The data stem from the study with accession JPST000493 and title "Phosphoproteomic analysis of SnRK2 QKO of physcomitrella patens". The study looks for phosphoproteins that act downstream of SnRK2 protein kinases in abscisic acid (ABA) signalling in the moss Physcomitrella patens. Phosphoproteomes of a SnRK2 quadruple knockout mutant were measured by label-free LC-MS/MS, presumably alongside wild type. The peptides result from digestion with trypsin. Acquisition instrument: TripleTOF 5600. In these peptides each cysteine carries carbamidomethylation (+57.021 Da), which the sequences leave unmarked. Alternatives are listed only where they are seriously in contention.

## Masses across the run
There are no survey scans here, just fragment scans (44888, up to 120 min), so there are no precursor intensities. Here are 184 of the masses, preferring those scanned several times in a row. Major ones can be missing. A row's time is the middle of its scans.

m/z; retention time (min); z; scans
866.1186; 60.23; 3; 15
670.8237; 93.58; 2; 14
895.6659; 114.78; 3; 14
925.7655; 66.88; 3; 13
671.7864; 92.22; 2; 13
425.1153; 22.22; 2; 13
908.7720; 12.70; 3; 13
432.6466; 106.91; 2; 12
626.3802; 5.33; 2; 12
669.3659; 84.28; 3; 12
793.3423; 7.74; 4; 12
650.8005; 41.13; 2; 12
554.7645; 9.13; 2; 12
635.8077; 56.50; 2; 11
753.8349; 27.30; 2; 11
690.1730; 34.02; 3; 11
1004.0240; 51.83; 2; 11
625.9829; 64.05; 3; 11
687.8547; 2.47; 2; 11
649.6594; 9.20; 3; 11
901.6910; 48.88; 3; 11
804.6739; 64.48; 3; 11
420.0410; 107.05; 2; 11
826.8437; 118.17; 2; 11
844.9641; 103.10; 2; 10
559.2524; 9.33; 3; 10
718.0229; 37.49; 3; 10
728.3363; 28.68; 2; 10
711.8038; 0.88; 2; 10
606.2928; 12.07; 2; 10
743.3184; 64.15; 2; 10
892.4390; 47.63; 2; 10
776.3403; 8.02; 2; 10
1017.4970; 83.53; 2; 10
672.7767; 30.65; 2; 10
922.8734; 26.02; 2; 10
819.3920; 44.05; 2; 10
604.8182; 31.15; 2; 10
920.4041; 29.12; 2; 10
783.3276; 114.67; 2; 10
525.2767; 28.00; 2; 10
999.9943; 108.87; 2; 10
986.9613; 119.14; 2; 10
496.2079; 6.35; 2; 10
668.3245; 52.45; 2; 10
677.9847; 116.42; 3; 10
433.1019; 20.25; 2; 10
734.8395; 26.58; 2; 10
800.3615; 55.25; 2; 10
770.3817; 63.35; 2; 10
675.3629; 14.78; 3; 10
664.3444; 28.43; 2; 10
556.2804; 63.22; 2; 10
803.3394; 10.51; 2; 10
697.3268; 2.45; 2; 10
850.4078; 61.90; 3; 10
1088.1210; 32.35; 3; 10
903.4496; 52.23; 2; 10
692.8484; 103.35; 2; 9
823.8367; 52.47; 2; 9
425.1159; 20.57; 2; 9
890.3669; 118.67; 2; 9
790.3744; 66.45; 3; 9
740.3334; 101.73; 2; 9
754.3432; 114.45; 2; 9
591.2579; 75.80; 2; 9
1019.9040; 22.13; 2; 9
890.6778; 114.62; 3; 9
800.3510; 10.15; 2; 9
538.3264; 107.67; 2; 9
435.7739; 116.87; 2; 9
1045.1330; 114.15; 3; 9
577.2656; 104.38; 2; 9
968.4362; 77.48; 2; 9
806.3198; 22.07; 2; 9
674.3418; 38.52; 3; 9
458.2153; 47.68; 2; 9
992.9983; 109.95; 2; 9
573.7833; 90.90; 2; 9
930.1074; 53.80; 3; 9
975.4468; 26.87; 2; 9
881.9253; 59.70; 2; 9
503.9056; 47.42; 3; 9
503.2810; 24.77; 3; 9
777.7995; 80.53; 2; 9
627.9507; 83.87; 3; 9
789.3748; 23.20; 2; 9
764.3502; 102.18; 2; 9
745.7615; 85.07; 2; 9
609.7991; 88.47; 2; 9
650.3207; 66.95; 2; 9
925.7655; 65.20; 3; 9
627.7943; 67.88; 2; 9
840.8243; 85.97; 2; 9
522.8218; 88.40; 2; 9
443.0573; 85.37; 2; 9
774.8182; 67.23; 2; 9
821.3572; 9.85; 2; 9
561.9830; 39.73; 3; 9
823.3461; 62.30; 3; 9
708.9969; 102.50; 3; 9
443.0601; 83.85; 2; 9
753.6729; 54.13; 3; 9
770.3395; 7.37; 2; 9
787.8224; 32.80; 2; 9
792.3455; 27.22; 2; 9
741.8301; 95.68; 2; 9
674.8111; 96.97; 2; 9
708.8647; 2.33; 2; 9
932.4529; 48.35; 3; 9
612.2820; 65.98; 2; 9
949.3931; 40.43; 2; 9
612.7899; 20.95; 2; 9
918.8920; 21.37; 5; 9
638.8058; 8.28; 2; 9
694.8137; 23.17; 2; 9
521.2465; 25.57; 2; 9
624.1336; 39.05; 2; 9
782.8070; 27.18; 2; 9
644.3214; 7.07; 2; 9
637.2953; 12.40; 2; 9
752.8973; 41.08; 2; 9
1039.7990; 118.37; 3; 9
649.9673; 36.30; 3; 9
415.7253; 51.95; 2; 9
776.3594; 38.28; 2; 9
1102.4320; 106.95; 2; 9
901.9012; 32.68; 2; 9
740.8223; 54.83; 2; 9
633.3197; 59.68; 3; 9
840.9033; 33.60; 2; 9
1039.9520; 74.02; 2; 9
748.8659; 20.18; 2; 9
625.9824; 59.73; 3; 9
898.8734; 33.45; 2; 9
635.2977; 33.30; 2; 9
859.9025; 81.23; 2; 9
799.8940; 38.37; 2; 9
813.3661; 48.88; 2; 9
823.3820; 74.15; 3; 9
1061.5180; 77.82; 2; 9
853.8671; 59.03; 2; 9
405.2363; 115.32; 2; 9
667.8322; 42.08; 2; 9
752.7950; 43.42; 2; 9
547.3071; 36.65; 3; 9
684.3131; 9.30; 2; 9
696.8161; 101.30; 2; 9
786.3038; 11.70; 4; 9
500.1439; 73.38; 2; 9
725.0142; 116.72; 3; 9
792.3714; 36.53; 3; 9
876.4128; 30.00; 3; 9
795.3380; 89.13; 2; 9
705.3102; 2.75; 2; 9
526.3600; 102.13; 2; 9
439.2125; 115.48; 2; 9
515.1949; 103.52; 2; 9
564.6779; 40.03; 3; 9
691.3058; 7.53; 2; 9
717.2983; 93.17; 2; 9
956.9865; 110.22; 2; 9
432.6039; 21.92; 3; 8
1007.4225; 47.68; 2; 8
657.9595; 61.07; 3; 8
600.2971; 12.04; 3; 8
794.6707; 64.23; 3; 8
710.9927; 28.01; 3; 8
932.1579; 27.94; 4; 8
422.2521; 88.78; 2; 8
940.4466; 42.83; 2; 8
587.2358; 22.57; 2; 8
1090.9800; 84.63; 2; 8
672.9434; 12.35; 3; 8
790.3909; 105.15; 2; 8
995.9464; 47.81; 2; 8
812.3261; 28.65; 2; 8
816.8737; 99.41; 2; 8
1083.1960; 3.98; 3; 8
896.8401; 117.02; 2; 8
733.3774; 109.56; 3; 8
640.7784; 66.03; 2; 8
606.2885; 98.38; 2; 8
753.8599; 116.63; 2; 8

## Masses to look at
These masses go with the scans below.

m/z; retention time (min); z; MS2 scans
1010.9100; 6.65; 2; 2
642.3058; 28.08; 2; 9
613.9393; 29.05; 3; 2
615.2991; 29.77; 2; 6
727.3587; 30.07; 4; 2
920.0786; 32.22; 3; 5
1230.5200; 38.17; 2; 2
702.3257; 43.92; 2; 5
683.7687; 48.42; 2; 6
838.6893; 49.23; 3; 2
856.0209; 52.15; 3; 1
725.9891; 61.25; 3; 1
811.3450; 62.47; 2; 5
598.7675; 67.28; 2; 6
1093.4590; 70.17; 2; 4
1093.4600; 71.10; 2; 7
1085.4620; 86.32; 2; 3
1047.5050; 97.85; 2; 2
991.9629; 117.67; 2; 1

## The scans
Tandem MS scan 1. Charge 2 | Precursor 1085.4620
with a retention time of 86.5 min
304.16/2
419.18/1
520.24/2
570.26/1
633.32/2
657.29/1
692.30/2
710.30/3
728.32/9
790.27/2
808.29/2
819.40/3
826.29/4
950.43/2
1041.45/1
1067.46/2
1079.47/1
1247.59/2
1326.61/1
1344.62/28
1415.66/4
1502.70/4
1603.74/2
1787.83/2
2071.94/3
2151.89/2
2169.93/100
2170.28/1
Proposed peptides:
- ASGS[+79.9663]PSTSAPPAEMWLTDER, 75%
- AS[+79.9663]GSPSTSAPPAEMWLTDER, 20%
The fragments leave the site open.
Peak labels for the first candidate: 2169.93 (precursor), 1344.62 (y11), 728.32 (b9-H3PO4), 1415.66 (y12), 826.29 (b9), 1502.70 (y13), 819.40 (y6), 808.29 (b9-H2O), 520.24 (y4), 1787.83 (y16), 950.43 (y7), 304.16 (y2), 1247.59 (y10), 633.32 (y5), 1603.74 (y14), 657.29 (b8-H3PO4), 1326.61 (y11-H2O), 419.18 (y3), 1079.47 (y8), 570.26 (b7-H3PO4), 1041.45 (y19-NH3 2+)

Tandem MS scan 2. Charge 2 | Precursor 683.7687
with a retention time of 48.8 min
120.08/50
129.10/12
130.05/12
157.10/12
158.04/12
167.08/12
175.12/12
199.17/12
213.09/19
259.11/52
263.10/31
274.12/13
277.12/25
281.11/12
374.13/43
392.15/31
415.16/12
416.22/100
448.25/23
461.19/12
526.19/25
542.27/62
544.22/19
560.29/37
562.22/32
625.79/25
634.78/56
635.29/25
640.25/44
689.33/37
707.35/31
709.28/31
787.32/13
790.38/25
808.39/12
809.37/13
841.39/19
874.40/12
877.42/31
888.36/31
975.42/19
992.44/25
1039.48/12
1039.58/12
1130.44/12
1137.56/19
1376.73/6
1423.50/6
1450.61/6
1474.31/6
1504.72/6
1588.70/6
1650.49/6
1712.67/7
Proposed peptides:
- [+42.0106]-SFDSTFGS[+79.9663]PGSR, 99%
Peak labels: 416.22 (y4), 542.27 (y6-H3PO4), 634.78 (precursor-H3PO4 2+), 259.11 (b2-H2O), 120.08 (immonium F), 640.25 (y6), 374.13 (b3-H2O), 689.33 (y7-H3PO4), 562.22 (b5-H2O), 263.10 (int(FD)), 392.15 (b3), 709.28 (b6-H2O), 877.42 (y9-H3PO4), 888.36 (y8), 790.38 (y8-H3PO4), 277.12 (b2), 992.44 (y10-H3PO4), 787.32 (y7), 130.05 (b1)

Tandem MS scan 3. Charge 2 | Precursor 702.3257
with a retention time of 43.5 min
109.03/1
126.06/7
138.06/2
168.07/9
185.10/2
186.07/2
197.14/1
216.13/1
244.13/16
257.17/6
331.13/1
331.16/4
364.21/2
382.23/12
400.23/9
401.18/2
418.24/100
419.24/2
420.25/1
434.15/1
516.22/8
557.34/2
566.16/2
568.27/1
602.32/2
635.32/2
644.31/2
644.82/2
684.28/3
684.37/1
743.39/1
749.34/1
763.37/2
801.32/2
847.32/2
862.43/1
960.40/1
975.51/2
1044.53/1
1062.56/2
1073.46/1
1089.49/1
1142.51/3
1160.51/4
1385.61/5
Proposed peptides:
- SKSDVS[+79.9663]YLLSPQ, 35%
- SKS[+79.9663]DVSYLLSPQ, 10%
- S[+79.9663]KSDVSYLLSPQ, 10%
The fragments leave the site open.
Peak labels for the first candidate: 244.13 (y2), 331.16 (y3), 1160.51 (b10), 1142.51 (b10-H2O), 847.32 (b7), 557.34 (y5), 975.51 (b9-H3PO4), 1062.56 (b10-H3PO4), 749.34 (b7-H3PO4), 862.43 (b8-H3PO4), 960.40 (b8)

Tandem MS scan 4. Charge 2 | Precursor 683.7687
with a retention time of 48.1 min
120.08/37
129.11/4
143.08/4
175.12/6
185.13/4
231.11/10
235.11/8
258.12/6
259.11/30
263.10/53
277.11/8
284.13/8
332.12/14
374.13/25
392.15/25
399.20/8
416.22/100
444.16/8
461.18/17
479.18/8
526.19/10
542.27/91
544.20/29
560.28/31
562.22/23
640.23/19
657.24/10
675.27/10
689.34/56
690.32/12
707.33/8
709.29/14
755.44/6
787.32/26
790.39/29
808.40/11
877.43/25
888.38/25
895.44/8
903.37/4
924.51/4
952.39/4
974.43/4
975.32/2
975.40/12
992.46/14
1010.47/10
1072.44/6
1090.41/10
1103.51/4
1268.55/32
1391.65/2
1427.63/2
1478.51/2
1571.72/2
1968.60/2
The same precursor as scan 2. The peaks in common include scan 2's b2, b3, y4 and y7.
Proposed peptides:
- [+42.0106]-SFDSTFGS[+79.9663]PGSR, 99%
Peak labels: 416.22 (y4), 542.27 (y6-H3PO4), 689.34 (y7-H3PO4), 263.10 (int(FD)), 120.08 (immonium F), 259.11 (b2-H2O), 790.39 (y8-H3PO4), 787.32 (y7), 374.13 (b3-H2O), 392.15 (b3), 877.43 (y9-H3PO4), 562.22 (b5-H2O), 640.23 (y6), 461.18 (b4-H2O), 709.29 (b6-H2O), 992.46 (y10-H3PO4), 975.40 (y9), 675.27 (precursor-NH3 2+), 1090.41 (y10), 399.20 (y4-NH3), 235.11 (int(FD-CO)), 277.11 (b2), 479.18 (b4), 175.12 (y1)

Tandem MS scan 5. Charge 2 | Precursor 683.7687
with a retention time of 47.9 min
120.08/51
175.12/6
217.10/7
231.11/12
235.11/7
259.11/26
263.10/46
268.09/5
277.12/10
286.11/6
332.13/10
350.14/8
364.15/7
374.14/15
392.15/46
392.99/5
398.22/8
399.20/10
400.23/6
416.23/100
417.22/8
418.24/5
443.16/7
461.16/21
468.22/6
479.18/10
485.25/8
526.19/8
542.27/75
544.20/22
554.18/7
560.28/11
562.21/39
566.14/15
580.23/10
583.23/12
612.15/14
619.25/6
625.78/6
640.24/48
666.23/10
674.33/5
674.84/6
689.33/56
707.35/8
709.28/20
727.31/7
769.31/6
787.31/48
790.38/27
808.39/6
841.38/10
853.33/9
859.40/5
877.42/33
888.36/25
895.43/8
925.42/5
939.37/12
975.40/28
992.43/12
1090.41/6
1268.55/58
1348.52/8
Same precursor as scan 2. Shared peaks include scan 2's b2, b3, y4, y6, y7 and y8.
Proposed peptides:
- [+42.0106]-SFDSTFGS[+79.9663]PGSR, 99%
Peak labels: 416.23 (y4), 542.27 (y6-H3PO4), 689.33 (y7-H3PO4), 120.08 (immonium F), 787.31 (y7), 640.24 (y6), 263.10 (int(FD)), 392.15 (b3), 562.21 (b5-H2O), 877.42 (y9-H3PO4), 975.40 (y9), 790.38 (y8-H3PO4), 259.11 (b2-H2O), 888.36 (y8), 461.16 (b4-H2O), 709.28 (b6-H2O), 374.14 (b3-H2O), 583.23 (y5), 992.43 (y10-H3PO4), 277.12 (b2), 479.18 (b4), 399.20 (y4-NH3), 580.23 (b5), 853.33 (b8-H3PO4), 485.25 (y5-H3PO4), 398.22 (y4-H2O), 235.11 (int(FD-CO)), 364.15 (a3), 727.31 (b6), 1090.41 (y10), 175.12 (y1), 619.25 (y11 2+), 769.31 (y7-H2O)

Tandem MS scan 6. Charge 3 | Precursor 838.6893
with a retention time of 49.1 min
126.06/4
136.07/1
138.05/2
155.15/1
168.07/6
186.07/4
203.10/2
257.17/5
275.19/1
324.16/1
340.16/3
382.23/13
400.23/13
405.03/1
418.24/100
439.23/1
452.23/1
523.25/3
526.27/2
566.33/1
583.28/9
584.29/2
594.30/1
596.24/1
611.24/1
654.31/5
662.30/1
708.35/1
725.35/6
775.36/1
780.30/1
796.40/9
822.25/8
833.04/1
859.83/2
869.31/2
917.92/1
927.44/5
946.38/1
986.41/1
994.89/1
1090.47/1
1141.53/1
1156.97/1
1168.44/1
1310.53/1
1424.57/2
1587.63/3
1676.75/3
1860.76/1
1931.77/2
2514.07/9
Proposed peptides:
- S[+79.9663]KLDSESPDEAANYMAAAGSVHPS, 55%
- SKLDS[+79.9663]ESPDEAANYMAAAGSVHPS, 25%
- SKLDSES[+79.9663]PDEAANYMAAAGSVHPS, 20%
The fragments leave the site open.
Peak labels for the first candidate: 796.40 (y9), 583.28 (y6), 725.35 (y8), 927.44 (y10), 654.31 (y7), 340.16 (y3), 1587.63 (b14), 203.10 (y2), 526.27 (y5), 1424.57 (b13), 1931.77 (b18), 859.83 (b15 2+), 439.23 (y4), 1168.44 (b10), 611.24 (b5), 994.89 (b19 2+), 324.16 (int(SVH)), 1310.53 (b12), 1860.76 (b17)

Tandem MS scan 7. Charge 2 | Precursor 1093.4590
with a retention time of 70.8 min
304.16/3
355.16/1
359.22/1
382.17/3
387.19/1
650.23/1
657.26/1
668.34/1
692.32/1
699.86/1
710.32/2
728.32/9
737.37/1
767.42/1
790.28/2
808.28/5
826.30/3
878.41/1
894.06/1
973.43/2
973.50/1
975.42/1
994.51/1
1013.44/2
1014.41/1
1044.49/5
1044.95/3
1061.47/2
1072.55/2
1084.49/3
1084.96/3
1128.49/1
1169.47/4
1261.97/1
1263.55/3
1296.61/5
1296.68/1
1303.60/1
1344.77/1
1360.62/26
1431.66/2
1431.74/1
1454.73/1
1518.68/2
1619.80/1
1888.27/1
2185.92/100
Proposed peptides:
- ASGS[+79.9663]PSTSAPPAEM[+15.9949]WLTDER, 70%
- ASGSPS[+79.9663]TSAPPAEM[+15.9949]WLTDER, 5%
- AS[+79.9663]GSPSTSAPPAEM[+15.9949]WLTDER, 5%
The fragments leave the site open.
Peak labels for the first candidate: 2185.92 (precursor), 1360.62 (y11), 728.32 (b9-H3PO4), 808.28 (b9-H2O), 1084.96 (precursor-NH3 2+), 304.16 (y2), 826.30 (b9), 382.17 (b5-H3PO4), 1263.55 (y10), 1518.68 (y13), 1061.47 (precursor-CH4SO 2+), 1431.66 (y12), 1014.41 (y18 2+), 650.23 (b7-H2O)

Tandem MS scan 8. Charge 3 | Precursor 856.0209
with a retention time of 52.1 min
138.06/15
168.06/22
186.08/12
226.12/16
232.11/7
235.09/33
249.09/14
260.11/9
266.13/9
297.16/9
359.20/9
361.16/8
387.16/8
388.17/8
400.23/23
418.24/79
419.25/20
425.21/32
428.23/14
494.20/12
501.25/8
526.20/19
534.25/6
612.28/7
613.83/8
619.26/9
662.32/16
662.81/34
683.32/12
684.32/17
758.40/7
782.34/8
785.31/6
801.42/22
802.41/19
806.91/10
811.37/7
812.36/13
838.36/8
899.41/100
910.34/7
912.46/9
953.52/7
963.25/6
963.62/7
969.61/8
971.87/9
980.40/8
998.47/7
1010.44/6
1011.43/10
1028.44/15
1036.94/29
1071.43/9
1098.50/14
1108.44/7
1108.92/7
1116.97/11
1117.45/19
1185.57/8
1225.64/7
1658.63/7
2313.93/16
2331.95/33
Proposed peptides:
- QHPCLYCTDENADAHFICVTD, 60%
Peak labels: 2331.95 (b19), 235.09 (y2), 1036.94 (b17 2+), 2313.93 (b19-H2O), 1028.44 (b17-NH3 2+), 249.09 (b2-NH3), 494.20 (y4), 1116.97 (b18 2+), 619.26 (b5-NH3), 266.13 (b2), 971.87 (b16-NH3 2+), 782.34 (b6-NH3), 361.16 (int(CVT)), 980.40 (b16 2+), 1108.44 (b18-NH3 2+), 1658.63 (b14-NH3)

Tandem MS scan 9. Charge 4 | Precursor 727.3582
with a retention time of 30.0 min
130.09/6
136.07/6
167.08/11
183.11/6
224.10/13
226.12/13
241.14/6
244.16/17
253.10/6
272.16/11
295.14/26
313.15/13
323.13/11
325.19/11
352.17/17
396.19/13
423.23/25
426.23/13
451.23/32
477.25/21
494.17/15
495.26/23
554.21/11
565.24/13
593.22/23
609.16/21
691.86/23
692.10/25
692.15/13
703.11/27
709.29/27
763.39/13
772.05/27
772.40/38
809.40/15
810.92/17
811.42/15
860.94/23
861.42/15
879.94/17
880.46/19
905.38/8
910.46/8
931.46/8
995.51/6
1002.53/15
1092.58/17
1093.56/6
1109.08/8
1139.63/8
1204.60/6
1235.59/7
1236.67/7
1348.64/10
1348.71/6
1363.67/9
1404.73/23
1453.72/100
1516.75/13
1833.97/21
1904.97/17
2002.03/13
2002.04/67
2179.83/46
Proposed peptides:
- TS[+79.9663]PQVPSQPAISNRPQLDTAHDELPK, 75%
- T[+79.9663]SPQVPSQPAISNRPQLDTAHDELPK, 15%
The fragments leave the site open.
Peak labels for the first candidate: 2002.04 (y18), 772.05 (y21 3+), 593.22 (b5), 495.26 (b5-H3PO4), 860.94 (y15 2+), 1833.97 (y16), 1904.97 (y17), 244.16 (y2), 494.17 (b4), 396.19 (b4-H3PO4), 565.24 (a5), 325.19 (int(PQV)), 1363.67 (y12), 905.38 (b8), 910.46 (y8), 1109.08 (y20 2+), 130.09 (y1-NH3)

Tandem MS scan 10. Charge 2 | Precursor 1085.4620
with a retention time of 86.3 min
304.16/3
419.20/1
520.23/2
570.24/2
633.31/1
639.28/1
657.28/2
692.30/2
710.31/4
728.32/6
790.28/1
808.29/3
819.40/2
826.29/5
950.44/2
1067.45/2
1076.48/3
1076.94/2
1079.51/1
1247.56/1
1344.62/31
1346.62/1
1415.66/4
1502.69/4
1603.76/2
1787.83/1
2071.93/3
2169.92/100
Proposed peptides:
- ASGS[+79.9663]PSTSAPPAEMWLTDER, 75%
- AS[+79.9663]GSPSTSAPPAEMWLTDER, 20%
The fragments leave the site open.
Peak labels for the first candidate: 1344.62 (y11), 728.32 (b9-H3PO4), 826.29 (b9), 1415.66 (y12), 1502.69 (y13), 808.29 (b9-H2O), 304.16 (y2), 819.40 (y6), 1603.76 (y14), 520.23 (y4), 950.44 (y7), 657.28 (b8-H3PO4), 1076.94 (precursor-NH3 2+), 570.24 (b7-H3PO4), 633.31 (y5), 1247.56 (y10), 1787.83 (y16), 419.20 (y3)

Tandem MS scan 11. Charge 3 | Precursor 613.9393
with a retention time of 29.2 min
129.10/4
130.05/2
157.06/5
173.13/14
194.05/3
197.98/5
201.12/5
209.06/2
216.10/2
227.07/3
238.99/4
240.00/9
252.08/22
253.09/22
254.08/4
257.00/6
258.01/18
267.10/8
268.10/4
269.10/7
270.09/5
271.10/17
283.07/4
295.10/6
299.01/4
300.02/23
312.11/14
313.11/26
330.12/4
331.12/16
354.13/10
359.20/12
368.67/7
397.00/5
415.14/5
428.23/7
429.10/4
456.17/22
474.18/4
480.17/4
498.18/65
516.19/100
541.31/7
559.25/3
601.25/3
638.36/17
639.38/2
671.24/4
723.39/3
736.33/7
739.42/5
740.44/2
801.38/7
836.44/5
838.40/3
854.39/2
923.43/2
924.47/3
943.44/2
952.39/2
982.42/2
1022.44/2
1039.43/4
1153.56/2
Proposed peptides:
- SLEDENISDTPLS[+79.9663]PSR, 90%
Peak labels: 638.36 (y6-H3PO4), 173.13 (a2), 359.20 (y3), 736.33 (y6), 541.31 (y5-H3PO4), 428.23 (y4-H3PO4), 801.38 (b7), 368.67 (y6 2+), 201.12 (b2), 739.42 (y7-H3PO4), 671.24 (b6-NH3), 1039.43 (y9)

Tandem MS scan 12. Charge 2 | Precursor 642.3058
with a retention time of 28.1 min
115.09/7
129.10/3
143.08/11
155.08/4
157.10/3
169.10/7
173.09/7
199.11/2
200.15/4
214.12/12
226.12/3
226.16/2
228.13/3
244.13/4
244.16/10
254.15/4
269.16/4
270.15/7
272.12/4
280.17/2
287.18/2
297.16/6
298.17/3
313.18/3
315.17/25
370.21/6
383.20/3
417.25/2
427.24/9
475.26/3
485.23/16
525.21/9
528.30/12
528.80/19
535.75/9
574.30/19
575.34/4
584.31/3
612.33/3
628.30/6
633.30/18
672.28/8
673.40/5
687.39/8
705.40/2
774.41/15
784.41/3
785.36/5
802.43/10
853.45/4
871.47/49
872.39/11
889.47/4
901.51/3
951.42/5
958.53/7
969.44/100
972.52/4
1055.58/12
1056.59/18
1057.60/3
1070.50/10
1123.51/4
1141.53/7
Proposed peptides:
- AAATPSLFGGS[+79.9663]PK, 99%
Peak labels: 969.44 (y9), 871.47 (y9-H3PO4), 315.17 (b4), 574.30 (y6-H3PO4), 633.30 (precursor-H2O 2+), 485.23 (y9 2+), 774.41 (y8-H3PO4), 214.12 (b3), 143.08 (b2), 872.39 (y8), 244.16 (y2), 1070.50 (y10), 525.21 (y5), 427.24 (y5-H3PO4), 535.75 (y10 2+), 672.28 (y6), 687.39 (y7-H3PO4), 173.09 (int(AT)), 115.09 (a2), 1141.53 (y11), 297.16 (b4-H2O), 785.36 (y7), 972.52 (y10-H3PO4), 244.13 (int(AAT)), 155.08 (int(AT-H2O)), 1123.51 (y11-H2O), 129.10 (y1-H2O), 612.33 (b7), 226.16 (y2-H2O), 199.11 (int(TP))

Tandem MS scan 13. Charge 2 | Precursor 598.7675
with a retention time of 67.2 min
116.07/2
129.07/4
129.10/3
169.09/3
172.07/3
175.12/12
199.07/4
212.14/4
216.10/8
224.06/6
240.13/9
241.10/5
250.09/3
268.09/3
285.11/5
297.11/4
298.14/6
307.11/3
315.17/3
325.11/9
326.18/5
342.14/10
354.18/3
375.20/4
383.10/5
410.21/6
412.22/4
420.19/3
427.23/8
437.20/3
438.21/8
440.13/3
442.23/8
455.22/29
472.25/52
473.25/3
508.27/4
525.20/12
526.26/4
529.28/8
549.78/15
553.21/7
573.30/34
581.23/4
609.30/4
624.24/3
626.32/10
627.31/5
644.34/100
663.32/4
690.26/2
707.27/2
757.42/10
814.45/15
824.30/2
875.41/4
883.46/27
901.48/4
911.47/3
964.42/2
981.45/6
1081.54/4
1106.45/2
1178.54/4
Proposed peptides:
- TNS[+79.9663]GIATPAER, 99%
Peak labels: 644.34 (y6), 472.25 (y4), 573.30 (y5), 455.22 (b5-H3PO4), 883.46 (y9-H3PO4), 814.45 (y8), 549.78 (precursor-H3PO4 2+), 525.20 (a5), 175.12 (y1), 757.42 (y7), 626.32 (y6-H2O), 342.14 (b4-H3PO4), 216.10 (b2), 442.23 (y9-H3PO4 2+), 553.21 (b5), 981.45 (y9), 298.14 (int(PAE)), 285.11 (b3-H3PO4), 383.10 (b3), 627.31 (b7-H3PO4), 526.26 (b6-H3PO4), 375.20 (y3), 440.13 (b4), 624.24 (b6), 707.27 (b7-H2O), 964.42 (y9-NH3)

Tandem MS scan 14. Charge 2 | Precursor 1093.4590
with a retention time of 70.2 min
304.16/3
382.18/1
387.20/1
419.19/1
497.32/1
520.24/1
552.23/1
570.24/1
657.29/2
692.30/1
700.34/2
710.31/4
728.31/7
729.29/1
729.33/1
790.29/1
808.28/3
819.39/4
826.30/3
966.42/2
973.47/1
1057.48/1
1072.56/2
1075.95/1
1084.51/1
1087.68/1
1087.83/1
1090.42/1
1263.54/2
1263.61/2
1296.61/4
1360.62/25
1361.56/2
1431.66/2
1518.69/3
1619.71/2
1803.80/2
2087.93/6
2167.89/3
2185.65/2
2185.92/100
Proposed peptides:
- ASGS[+79.9663]PSTSAPPAEM[+15.9949]WLTDER, 75%
- AS[+79.9663]GSPSTSAPPAEM[+15.9949]WLTDER, 20%
The fragments leave the site open.
Peak labels for the first candidate: 2185.92 (precursor), 1360.62 (y11), 728.31 (b9-H3PO4), 1296.61 (y11-CH4SO), 819.39 (y6), 1518.69 (y13), 808.28 (b9-H2O), 826.30 (b9), 304.16 (y2), 1431.66 (y12), 657.29 (b8-H3PO4), 1619.71 (y14), 1803.80 (y16), 966.42 (y7), 520.24 (y4), 382.18 (b5-H3PO4), 570.24 (b7-H3PO4), 419.19 (y3)

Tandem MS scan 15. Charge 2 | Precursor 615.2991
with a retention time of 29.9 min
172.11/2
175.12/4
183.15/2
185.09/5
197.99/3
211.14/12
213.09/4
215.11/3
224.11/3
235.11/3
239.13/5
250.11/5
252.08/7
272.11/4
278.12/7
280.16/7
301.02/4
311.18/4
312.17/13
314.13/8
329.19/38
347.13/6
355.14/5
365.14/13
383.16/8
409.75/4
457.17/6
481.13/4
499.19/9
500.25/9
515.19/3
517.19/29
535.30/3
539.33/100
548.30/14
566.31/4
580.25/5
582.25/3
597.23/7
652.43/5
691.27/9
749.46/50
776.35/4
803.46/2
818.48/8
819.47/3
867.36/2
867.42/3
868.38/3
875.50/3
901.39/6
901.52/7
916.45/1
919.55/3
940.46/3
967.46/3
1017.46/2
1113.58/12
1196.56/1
Proposed peptides:
- DPTS[+79.9663]PIPIPGR, 99%
Peak labels: 539.33 (y5), 749.46 (y7), 329.19 (y3), 312.17 (y3-NH3), 211.14 (int(PI)), 691.27 (b6), 500.25 (y9-H2O 2+), 314.13 (b3), 818.48 (y8-H3PO4), 383.16 (b4-H3PO4), 652.43 (y6), 185.09 (a2), 213.09 (b2), 481.13 (b4), 566.31 (precursor-H3PO4 2+), 175.12 (y1), 409.75 (y8-H3PO4 2+), 215.11 (y2-NH3), 919.55 (y9-H3PO4), 916.45 (y8)

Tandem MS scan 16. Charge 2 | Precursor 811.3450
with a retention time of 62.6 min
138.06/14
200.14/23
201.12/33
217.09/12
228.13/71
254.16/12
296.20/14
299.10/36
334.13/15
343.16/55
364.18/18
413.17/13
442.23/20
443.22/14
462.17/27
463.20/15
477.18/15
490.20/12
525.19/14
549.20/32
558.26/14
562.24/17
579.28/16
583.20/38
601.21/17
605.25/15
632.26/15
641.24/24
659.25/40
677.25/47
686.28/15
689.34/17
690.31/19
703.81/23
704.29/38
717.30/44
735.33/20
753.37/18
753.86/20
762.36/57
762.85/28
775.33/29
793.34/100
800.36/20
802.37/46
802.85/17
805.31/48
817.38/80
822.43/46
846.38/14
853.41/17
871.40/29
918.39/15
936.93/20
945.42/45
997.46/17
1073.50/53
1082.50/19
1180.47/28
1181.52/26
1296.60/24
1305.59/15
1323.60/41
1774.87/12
Proposed peptides:
- NLDVDM[+15.9949]IQQSYT[+79.9663]V, 98%
Peak labels: 817.38 (b7), 228.13 (b2), 762.36 (precursor-H3PO4 2+), 343.16 (b3), 1073.50 (b9), 805.31 (y6), 677.25 (y5), 945.42 (b8), 1323.60 (b11), 659.25 (y5-H2O), 704.29 (b6), 299.10 (y2), 201.12 (y2-H3PO4), 549.20 (y4), 1180.47 (y9), 462.17 (y3), 1296.60 (y11-H3PO4), 200.14 (a2), 442.23 (b4), 800.36 (b7-NH3), 1082.50 (y9-H3PO4), 364.18 (y3-H3PO4), 579.28 (y5-H3PO4), 1305.59 (b11-H2O), 918.39 (y7), 686.28 (b6-H2O)

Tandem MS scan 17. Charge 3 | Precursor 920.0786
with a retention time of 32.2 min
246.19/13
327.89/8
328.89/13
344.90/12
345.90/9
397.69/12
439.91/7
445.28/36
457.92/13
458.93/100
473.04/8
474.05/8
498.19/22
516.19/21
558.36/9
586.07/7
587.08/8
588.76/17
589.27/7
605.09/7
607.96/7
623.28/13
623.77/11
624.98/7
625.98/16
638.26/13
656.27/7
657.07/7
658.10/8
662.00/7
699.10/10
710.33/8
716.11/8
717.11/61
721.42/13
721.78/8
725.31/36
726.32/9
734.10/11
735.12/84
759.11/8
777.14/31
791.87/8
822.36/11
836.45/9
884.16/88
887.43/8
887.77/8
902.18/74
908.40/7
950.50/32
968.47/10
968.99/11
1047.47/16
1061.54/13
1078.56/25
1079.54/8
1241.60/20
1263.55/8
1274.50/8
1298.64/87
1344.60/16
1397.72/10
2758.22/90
Proposed peptides:
- HAM[+15.9949]AASAS[+79.9663]PPQESVGYQNDYIAQVK, 95%
Peak labels: 2758.22 (precursor), 1298.64 (y11), 445.28 (y4), 725.31 (b8-H3PO4), 950.50 (y8), 1078.56 (y9), 1241.60 (y10), 588.76 (b12-H3PO4 2+), 1047.47 (b11-H3PO4), 721.42 (y6), 1061.54 (y9-NH3), 246.19 (y2), 638.26 (b7-H2O), 822.36 (b9-H3PO4), 968.47 (y17 2+), 1397.72 (y12), 558.36 (y5), 836.45 (y7), 710.33 (b15-H3PO4 2+), 721.78 (b14-H2O 2+), 791.87 (b16-H3PO4 2+), 887.43 (precursor-H3PO4 3+), 1263.55 (b13-H3PO4), 1274.50 (b12), 656.27 (b7)

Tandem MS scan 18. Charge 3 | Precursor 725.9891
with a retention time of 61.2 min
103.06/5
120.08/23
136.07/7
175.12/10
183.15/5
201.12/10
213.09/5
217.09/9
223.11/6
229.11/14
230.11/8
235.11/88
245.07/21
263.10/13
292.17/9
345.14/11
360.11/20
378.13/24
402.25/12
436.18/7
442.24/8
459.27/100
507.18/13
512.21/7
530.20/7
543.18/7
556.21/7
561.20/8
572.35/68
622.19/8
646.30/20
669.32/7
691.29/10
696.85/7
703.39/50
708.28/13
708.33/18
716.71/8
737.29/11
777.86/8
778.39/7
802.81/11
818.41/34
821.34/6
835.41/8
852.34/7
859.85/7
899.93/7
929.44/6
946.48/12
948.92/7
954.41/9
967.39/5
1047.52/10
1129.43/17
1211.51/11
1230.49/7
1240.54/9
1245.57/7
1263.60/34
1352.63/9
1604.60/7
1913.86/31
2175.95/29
Proposed peptides:
- DFDEDYKSETQDMIGQVR, 99%
Peak labels: 459.27 (y4), 235.11 (a2), 572.35 (y5), 703.39 (y6), 1263.60 (y11), 818.41 (y7), 1913.86 (y16), 2175.95 (precursor), 378.13 (b3), 120.08 (immonium F), 1129.43 (b9), 507.18 (b4), 263.10 (b2), 946.48 (y8), 402.25 (y3), 737.29 (b12 2+), 802.81 (b13 2+), 1047.52 (y9), 175.12 (y1), 442.24 (y4-NH3), 1604.60 (b13), 948.92 (y16-NH3 2+), 899.93 (y15 2+), 556.21 (b9-H2O 2+), 1230.49 (b10), 1245.57 (y11-H2O), 929.44 (y8-NH3)

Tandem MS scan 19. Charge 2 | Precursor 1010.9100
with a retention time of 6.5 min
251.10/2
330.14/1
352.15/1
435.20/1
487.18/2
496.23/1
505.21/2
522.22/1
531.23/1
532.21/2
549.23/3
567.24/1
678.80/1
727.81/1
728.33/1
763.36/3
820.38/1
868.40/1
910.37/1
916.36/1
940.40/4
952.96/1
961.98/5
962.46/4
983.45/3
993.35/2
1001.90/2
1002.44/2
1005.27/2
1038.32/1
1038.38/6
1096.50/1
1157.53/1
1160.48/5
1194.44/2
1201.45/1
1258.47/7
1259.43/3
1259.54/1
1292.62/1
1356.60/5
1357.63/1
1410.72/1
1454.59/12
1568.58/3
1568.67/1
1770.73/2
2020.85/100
Proposed peptides:
- SYTTNPVGYGQS[+79.9663]SM[+15.9949]NYR, 45%
- SYTTNPVGYGQSS[+79.9663]M[+15.9949]NYR, 45%
The fragments leave the site open.
Peak labels for the first candidate: 1454.59 (y12), 1258.47 (y10), 1038.38 (y8), 1356.60 (y12-H3PO4), 1160.48 (y10-H3PO4), 940.40 (y8-H3PO4), 763.36 (b7), 549.23 (b5-H2O), 983.45 (b9), 251.10 (b2), 1770.73 (y15), 1001.90 (precursor-H2O 2+), 435.20 (y3-NH3), 820.38 (b8), 352.15 (b3), 1259.54 (y11-H3PO4), 567.24 (b5), 678.80 (y12-H3PO4 2+), 1201.45 (y9)

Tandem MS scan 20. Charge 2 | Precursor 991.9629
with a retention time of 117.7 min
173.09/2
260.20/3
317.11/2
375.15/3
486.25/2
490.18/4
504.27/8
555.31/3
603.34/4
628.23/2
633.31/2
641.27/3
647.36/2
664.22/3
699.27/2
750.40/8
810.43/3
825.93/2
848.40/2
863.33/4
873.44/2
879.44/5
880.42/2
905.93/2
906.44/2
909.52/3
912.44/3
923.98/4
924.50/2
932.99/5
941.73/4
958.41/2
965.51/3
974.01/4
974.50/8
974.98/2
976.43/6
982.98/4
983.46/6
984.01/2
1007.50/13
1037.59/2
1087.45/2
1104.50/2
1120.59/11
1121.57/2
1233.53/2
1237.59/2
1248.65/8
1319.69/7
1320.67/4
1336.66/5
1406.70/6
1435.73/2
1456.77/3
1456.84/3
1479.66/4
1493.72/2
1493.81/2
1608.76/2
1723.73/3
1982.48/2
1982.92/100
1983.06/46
Proposed peptides:
- TADSDSSAQIQEFVEDLK, 99%
Peak labels: 1982.92 (precursor), 1007.50 (y8), 1120.59 (y9), 750.40 (y6), 504.27 (y4), 1248.65 (y10), 1319.69 (y11), 976.43 (b10), 983.46 (precursor-NH3 2+), 1406.70 (y12), 879.44 (y7), 863.33 (b9), 490.18 (b5), 603.34 (y5), 1479.66 (b14), 260.20 (y2), 1723.73 (b16), 375.15 (b4), 958.41 (b10-H2O), 1087.45 (b11-NH3), 1233.53 (b12), 1104.50 (b11), 905.93 (y16 2+), 173.09 (b2), 486.25 (y4-H2O), 848.40 (y15 2+), 1608.76 (y14)

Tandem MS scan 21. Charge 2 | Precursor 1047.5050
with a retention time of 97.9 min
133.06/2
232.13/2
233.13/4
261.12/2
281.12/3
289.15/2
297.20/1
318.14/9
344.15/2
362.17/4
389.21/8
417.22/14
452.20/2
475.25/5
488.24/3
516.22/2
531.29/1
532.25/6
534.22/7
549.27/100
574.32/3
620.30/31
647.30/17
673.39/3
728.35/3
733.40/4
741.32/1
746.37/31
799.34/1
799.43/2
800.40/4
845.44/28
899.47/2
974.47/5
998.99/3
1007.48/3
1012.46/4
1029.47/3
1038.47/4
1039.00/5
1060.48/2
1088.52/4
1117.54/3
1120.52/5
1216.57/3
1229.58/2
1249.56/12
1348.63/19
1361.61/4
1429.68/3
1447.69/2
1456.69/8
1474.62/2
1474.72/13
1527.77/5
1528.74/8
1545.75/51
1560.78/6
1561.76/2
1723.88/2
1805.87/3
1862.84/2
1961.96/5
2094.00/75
Proposed peptides:
- GDPTYLVVENDGTLAPYGVN, 99%
Peak labels: 549.27 (y5), 2094.00 (precursor), 1545.75 (b15), 746.37 (b7), 620.30 (y6), 845.44 (b8), 1348.63 (y13), 647.30 (b6), 417.22 (int(PYGV)), 1474.72 (b14), 1249.56 (y12), 318.14 (int(PYG)), 1456.69 (b14-H2O), 1528.74 (b15-NH3), 534.22 (b5), 532.25 (y5-NH3), 1560.78 (y15), 1120.52 (y11), 1961.96 (b19), 475.25 (int(PTYL)), 1039.00 (precursor-NH3 2+), 974.47 (b9), 362.17 (int(PTY)), 1088.52 (b10), 733.40 (y7), 1361.61 (b13), 233.13 (int(PY-CO)), 1429.68 (y14-H2O), 1805.87 (b17), 728.35 (b7-H2O), 673.39 (int(PTYLVV)), 289.15 (y3), 261.12 (int(PY)), 1447.69 (y14), 133.06 (y1), 232.13 (y2), 1723.88 (y16)

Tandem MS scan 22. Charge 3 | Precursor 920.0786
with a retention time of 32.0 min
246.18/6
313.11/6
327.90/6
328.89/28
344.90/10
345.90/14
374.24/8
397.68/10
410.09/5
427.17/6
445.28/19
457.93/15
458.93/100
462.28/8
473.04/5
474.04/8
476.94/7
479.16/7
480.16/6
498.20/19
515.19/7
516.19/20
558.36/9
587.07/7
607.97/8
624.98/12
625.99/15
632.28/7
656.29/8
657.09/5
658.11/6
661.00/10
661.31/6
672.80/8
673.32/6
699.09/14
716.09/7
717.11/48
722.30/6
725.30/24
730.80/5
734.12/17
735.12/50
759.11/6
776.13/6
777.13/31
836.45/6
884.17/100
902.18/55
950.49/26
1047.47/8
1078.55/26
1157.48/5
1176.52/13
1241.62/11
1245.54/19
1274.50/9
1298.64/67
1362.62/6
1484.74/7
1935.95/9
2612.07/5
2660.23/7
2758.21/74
Same precursor as scan 17 and at about the same time. Recurring here: scan 17's y2, y4, y5, y7, y8, y9, y10 and y11.
Proposed peptides:
- HAM[+15.9949]AASAS[+79.9663]PPQESVGYQNDYIAQVK, 95%
Peak labels: 2758.21 (precursor), 1298.64 (y11), 950.49 (y8), 1078.55 (y9), 725.30 (b8-H3PO4), 445.28 (y4), 1176.52 (b12-H3PO4), 1241.62 (y10), 1935.95 (y17), 1274.50 (b12), 558.36 (y5), 374.24 (y3), 1047.47 (b11-H3PO4), 656.29 (b7), 632.28 (b13-H3PO4 2+), 1484.74 (y13), 836.45 (y7), 246.18 (y2), 1362.62 (b14-H3PO4), 1157.48 (b21 2+), 730.80 (b14 2+), 2612.07 (b24)

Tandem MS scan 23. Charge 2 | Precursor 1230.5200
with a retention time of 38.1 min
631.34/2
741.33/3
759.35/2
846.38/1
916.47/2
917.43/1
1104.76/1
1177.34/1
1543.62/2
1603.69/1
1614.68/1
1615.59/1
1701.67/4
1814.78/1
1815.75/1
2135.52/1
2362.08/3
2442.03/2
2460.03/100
Proposed peptides:
- GSGEDSLLSADESES[+79.9663]PTSGLNAEK, 75%
- GSGEDSLLSADES[+79.9663]ESPTSGLNAEK, 15%
The fragments leave the site open.
Peak labels for the first candidate: 1701.67 (y16), 741.33 (b8-H2O), 759.35 (b8), 916.47 (y9), 1543.62 (y14), 631.34 (y6), 1603.69 (y16-H3PO4), 917.43 (b10), 1814.78 (y17), 846.38 (b9)

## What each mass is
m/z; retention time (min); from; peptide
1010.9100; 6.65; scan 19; SYTTNPVGYGQS[+79.9663]SM[+15.9949]NYR (site uncertain)
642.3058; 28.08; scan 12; AAATPSLFGGS[+79.9663]PK
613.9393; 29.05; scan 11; SLEDENISDTPLS[+79.9663]PSR
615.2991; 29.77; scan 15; DPTS[+79.9663]PIPIPGR
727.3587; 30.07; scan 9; TS[+79.9663]PQVPSQPAISNRPQLDTAHDELPK (site uncertain)
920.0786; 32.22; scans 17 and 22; HAM[+15.9949]AASAS[+79.9663]PPQESVGYQNDYIAQVK
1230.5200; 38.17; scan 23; GSGEDSLLSADESES[+79.9663]PTSGLNAEK (site uncertain)
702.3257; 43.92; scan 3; SKSDVS[+79.9663]YLLSPQ (only a guess)
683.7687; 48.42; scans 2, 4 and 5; [+42.0106]-SFDSTFGS[+79.9663]PGSR
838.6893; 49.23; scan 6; S[+79.9663]KLDSESPDEAANYMAAAGSVHPS (site uncertain)
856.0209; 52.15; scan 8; QHPCLYCTDENADAHFICVTD (uncertain)
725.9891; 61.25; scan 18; DFDEDYKSETQDMIGQVR
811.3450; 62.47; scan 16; NLDVDM[+15.9949]IQQSYT[+79.9663]V
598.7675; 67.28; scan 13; TNS[+79.9663]GIATPAER
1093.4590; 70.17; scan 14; ASGS[+79.9663]PSTSAPPAEM[+15.9949]WLTDER (site uncertain)
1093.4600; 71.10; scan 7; ASGS[+79.9663]PSTSAPPAEM[+15.9949]WLTDER (site uncertain)
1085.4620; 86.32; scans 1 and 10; ASGS[+79.9663]PSTSAPPAEMWLTDER (site uncertain)
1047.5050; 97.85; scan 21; GDPTYLVVENDGTLAPYGVN
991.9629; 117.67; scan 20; TADSDSSAQIQEFVEDLK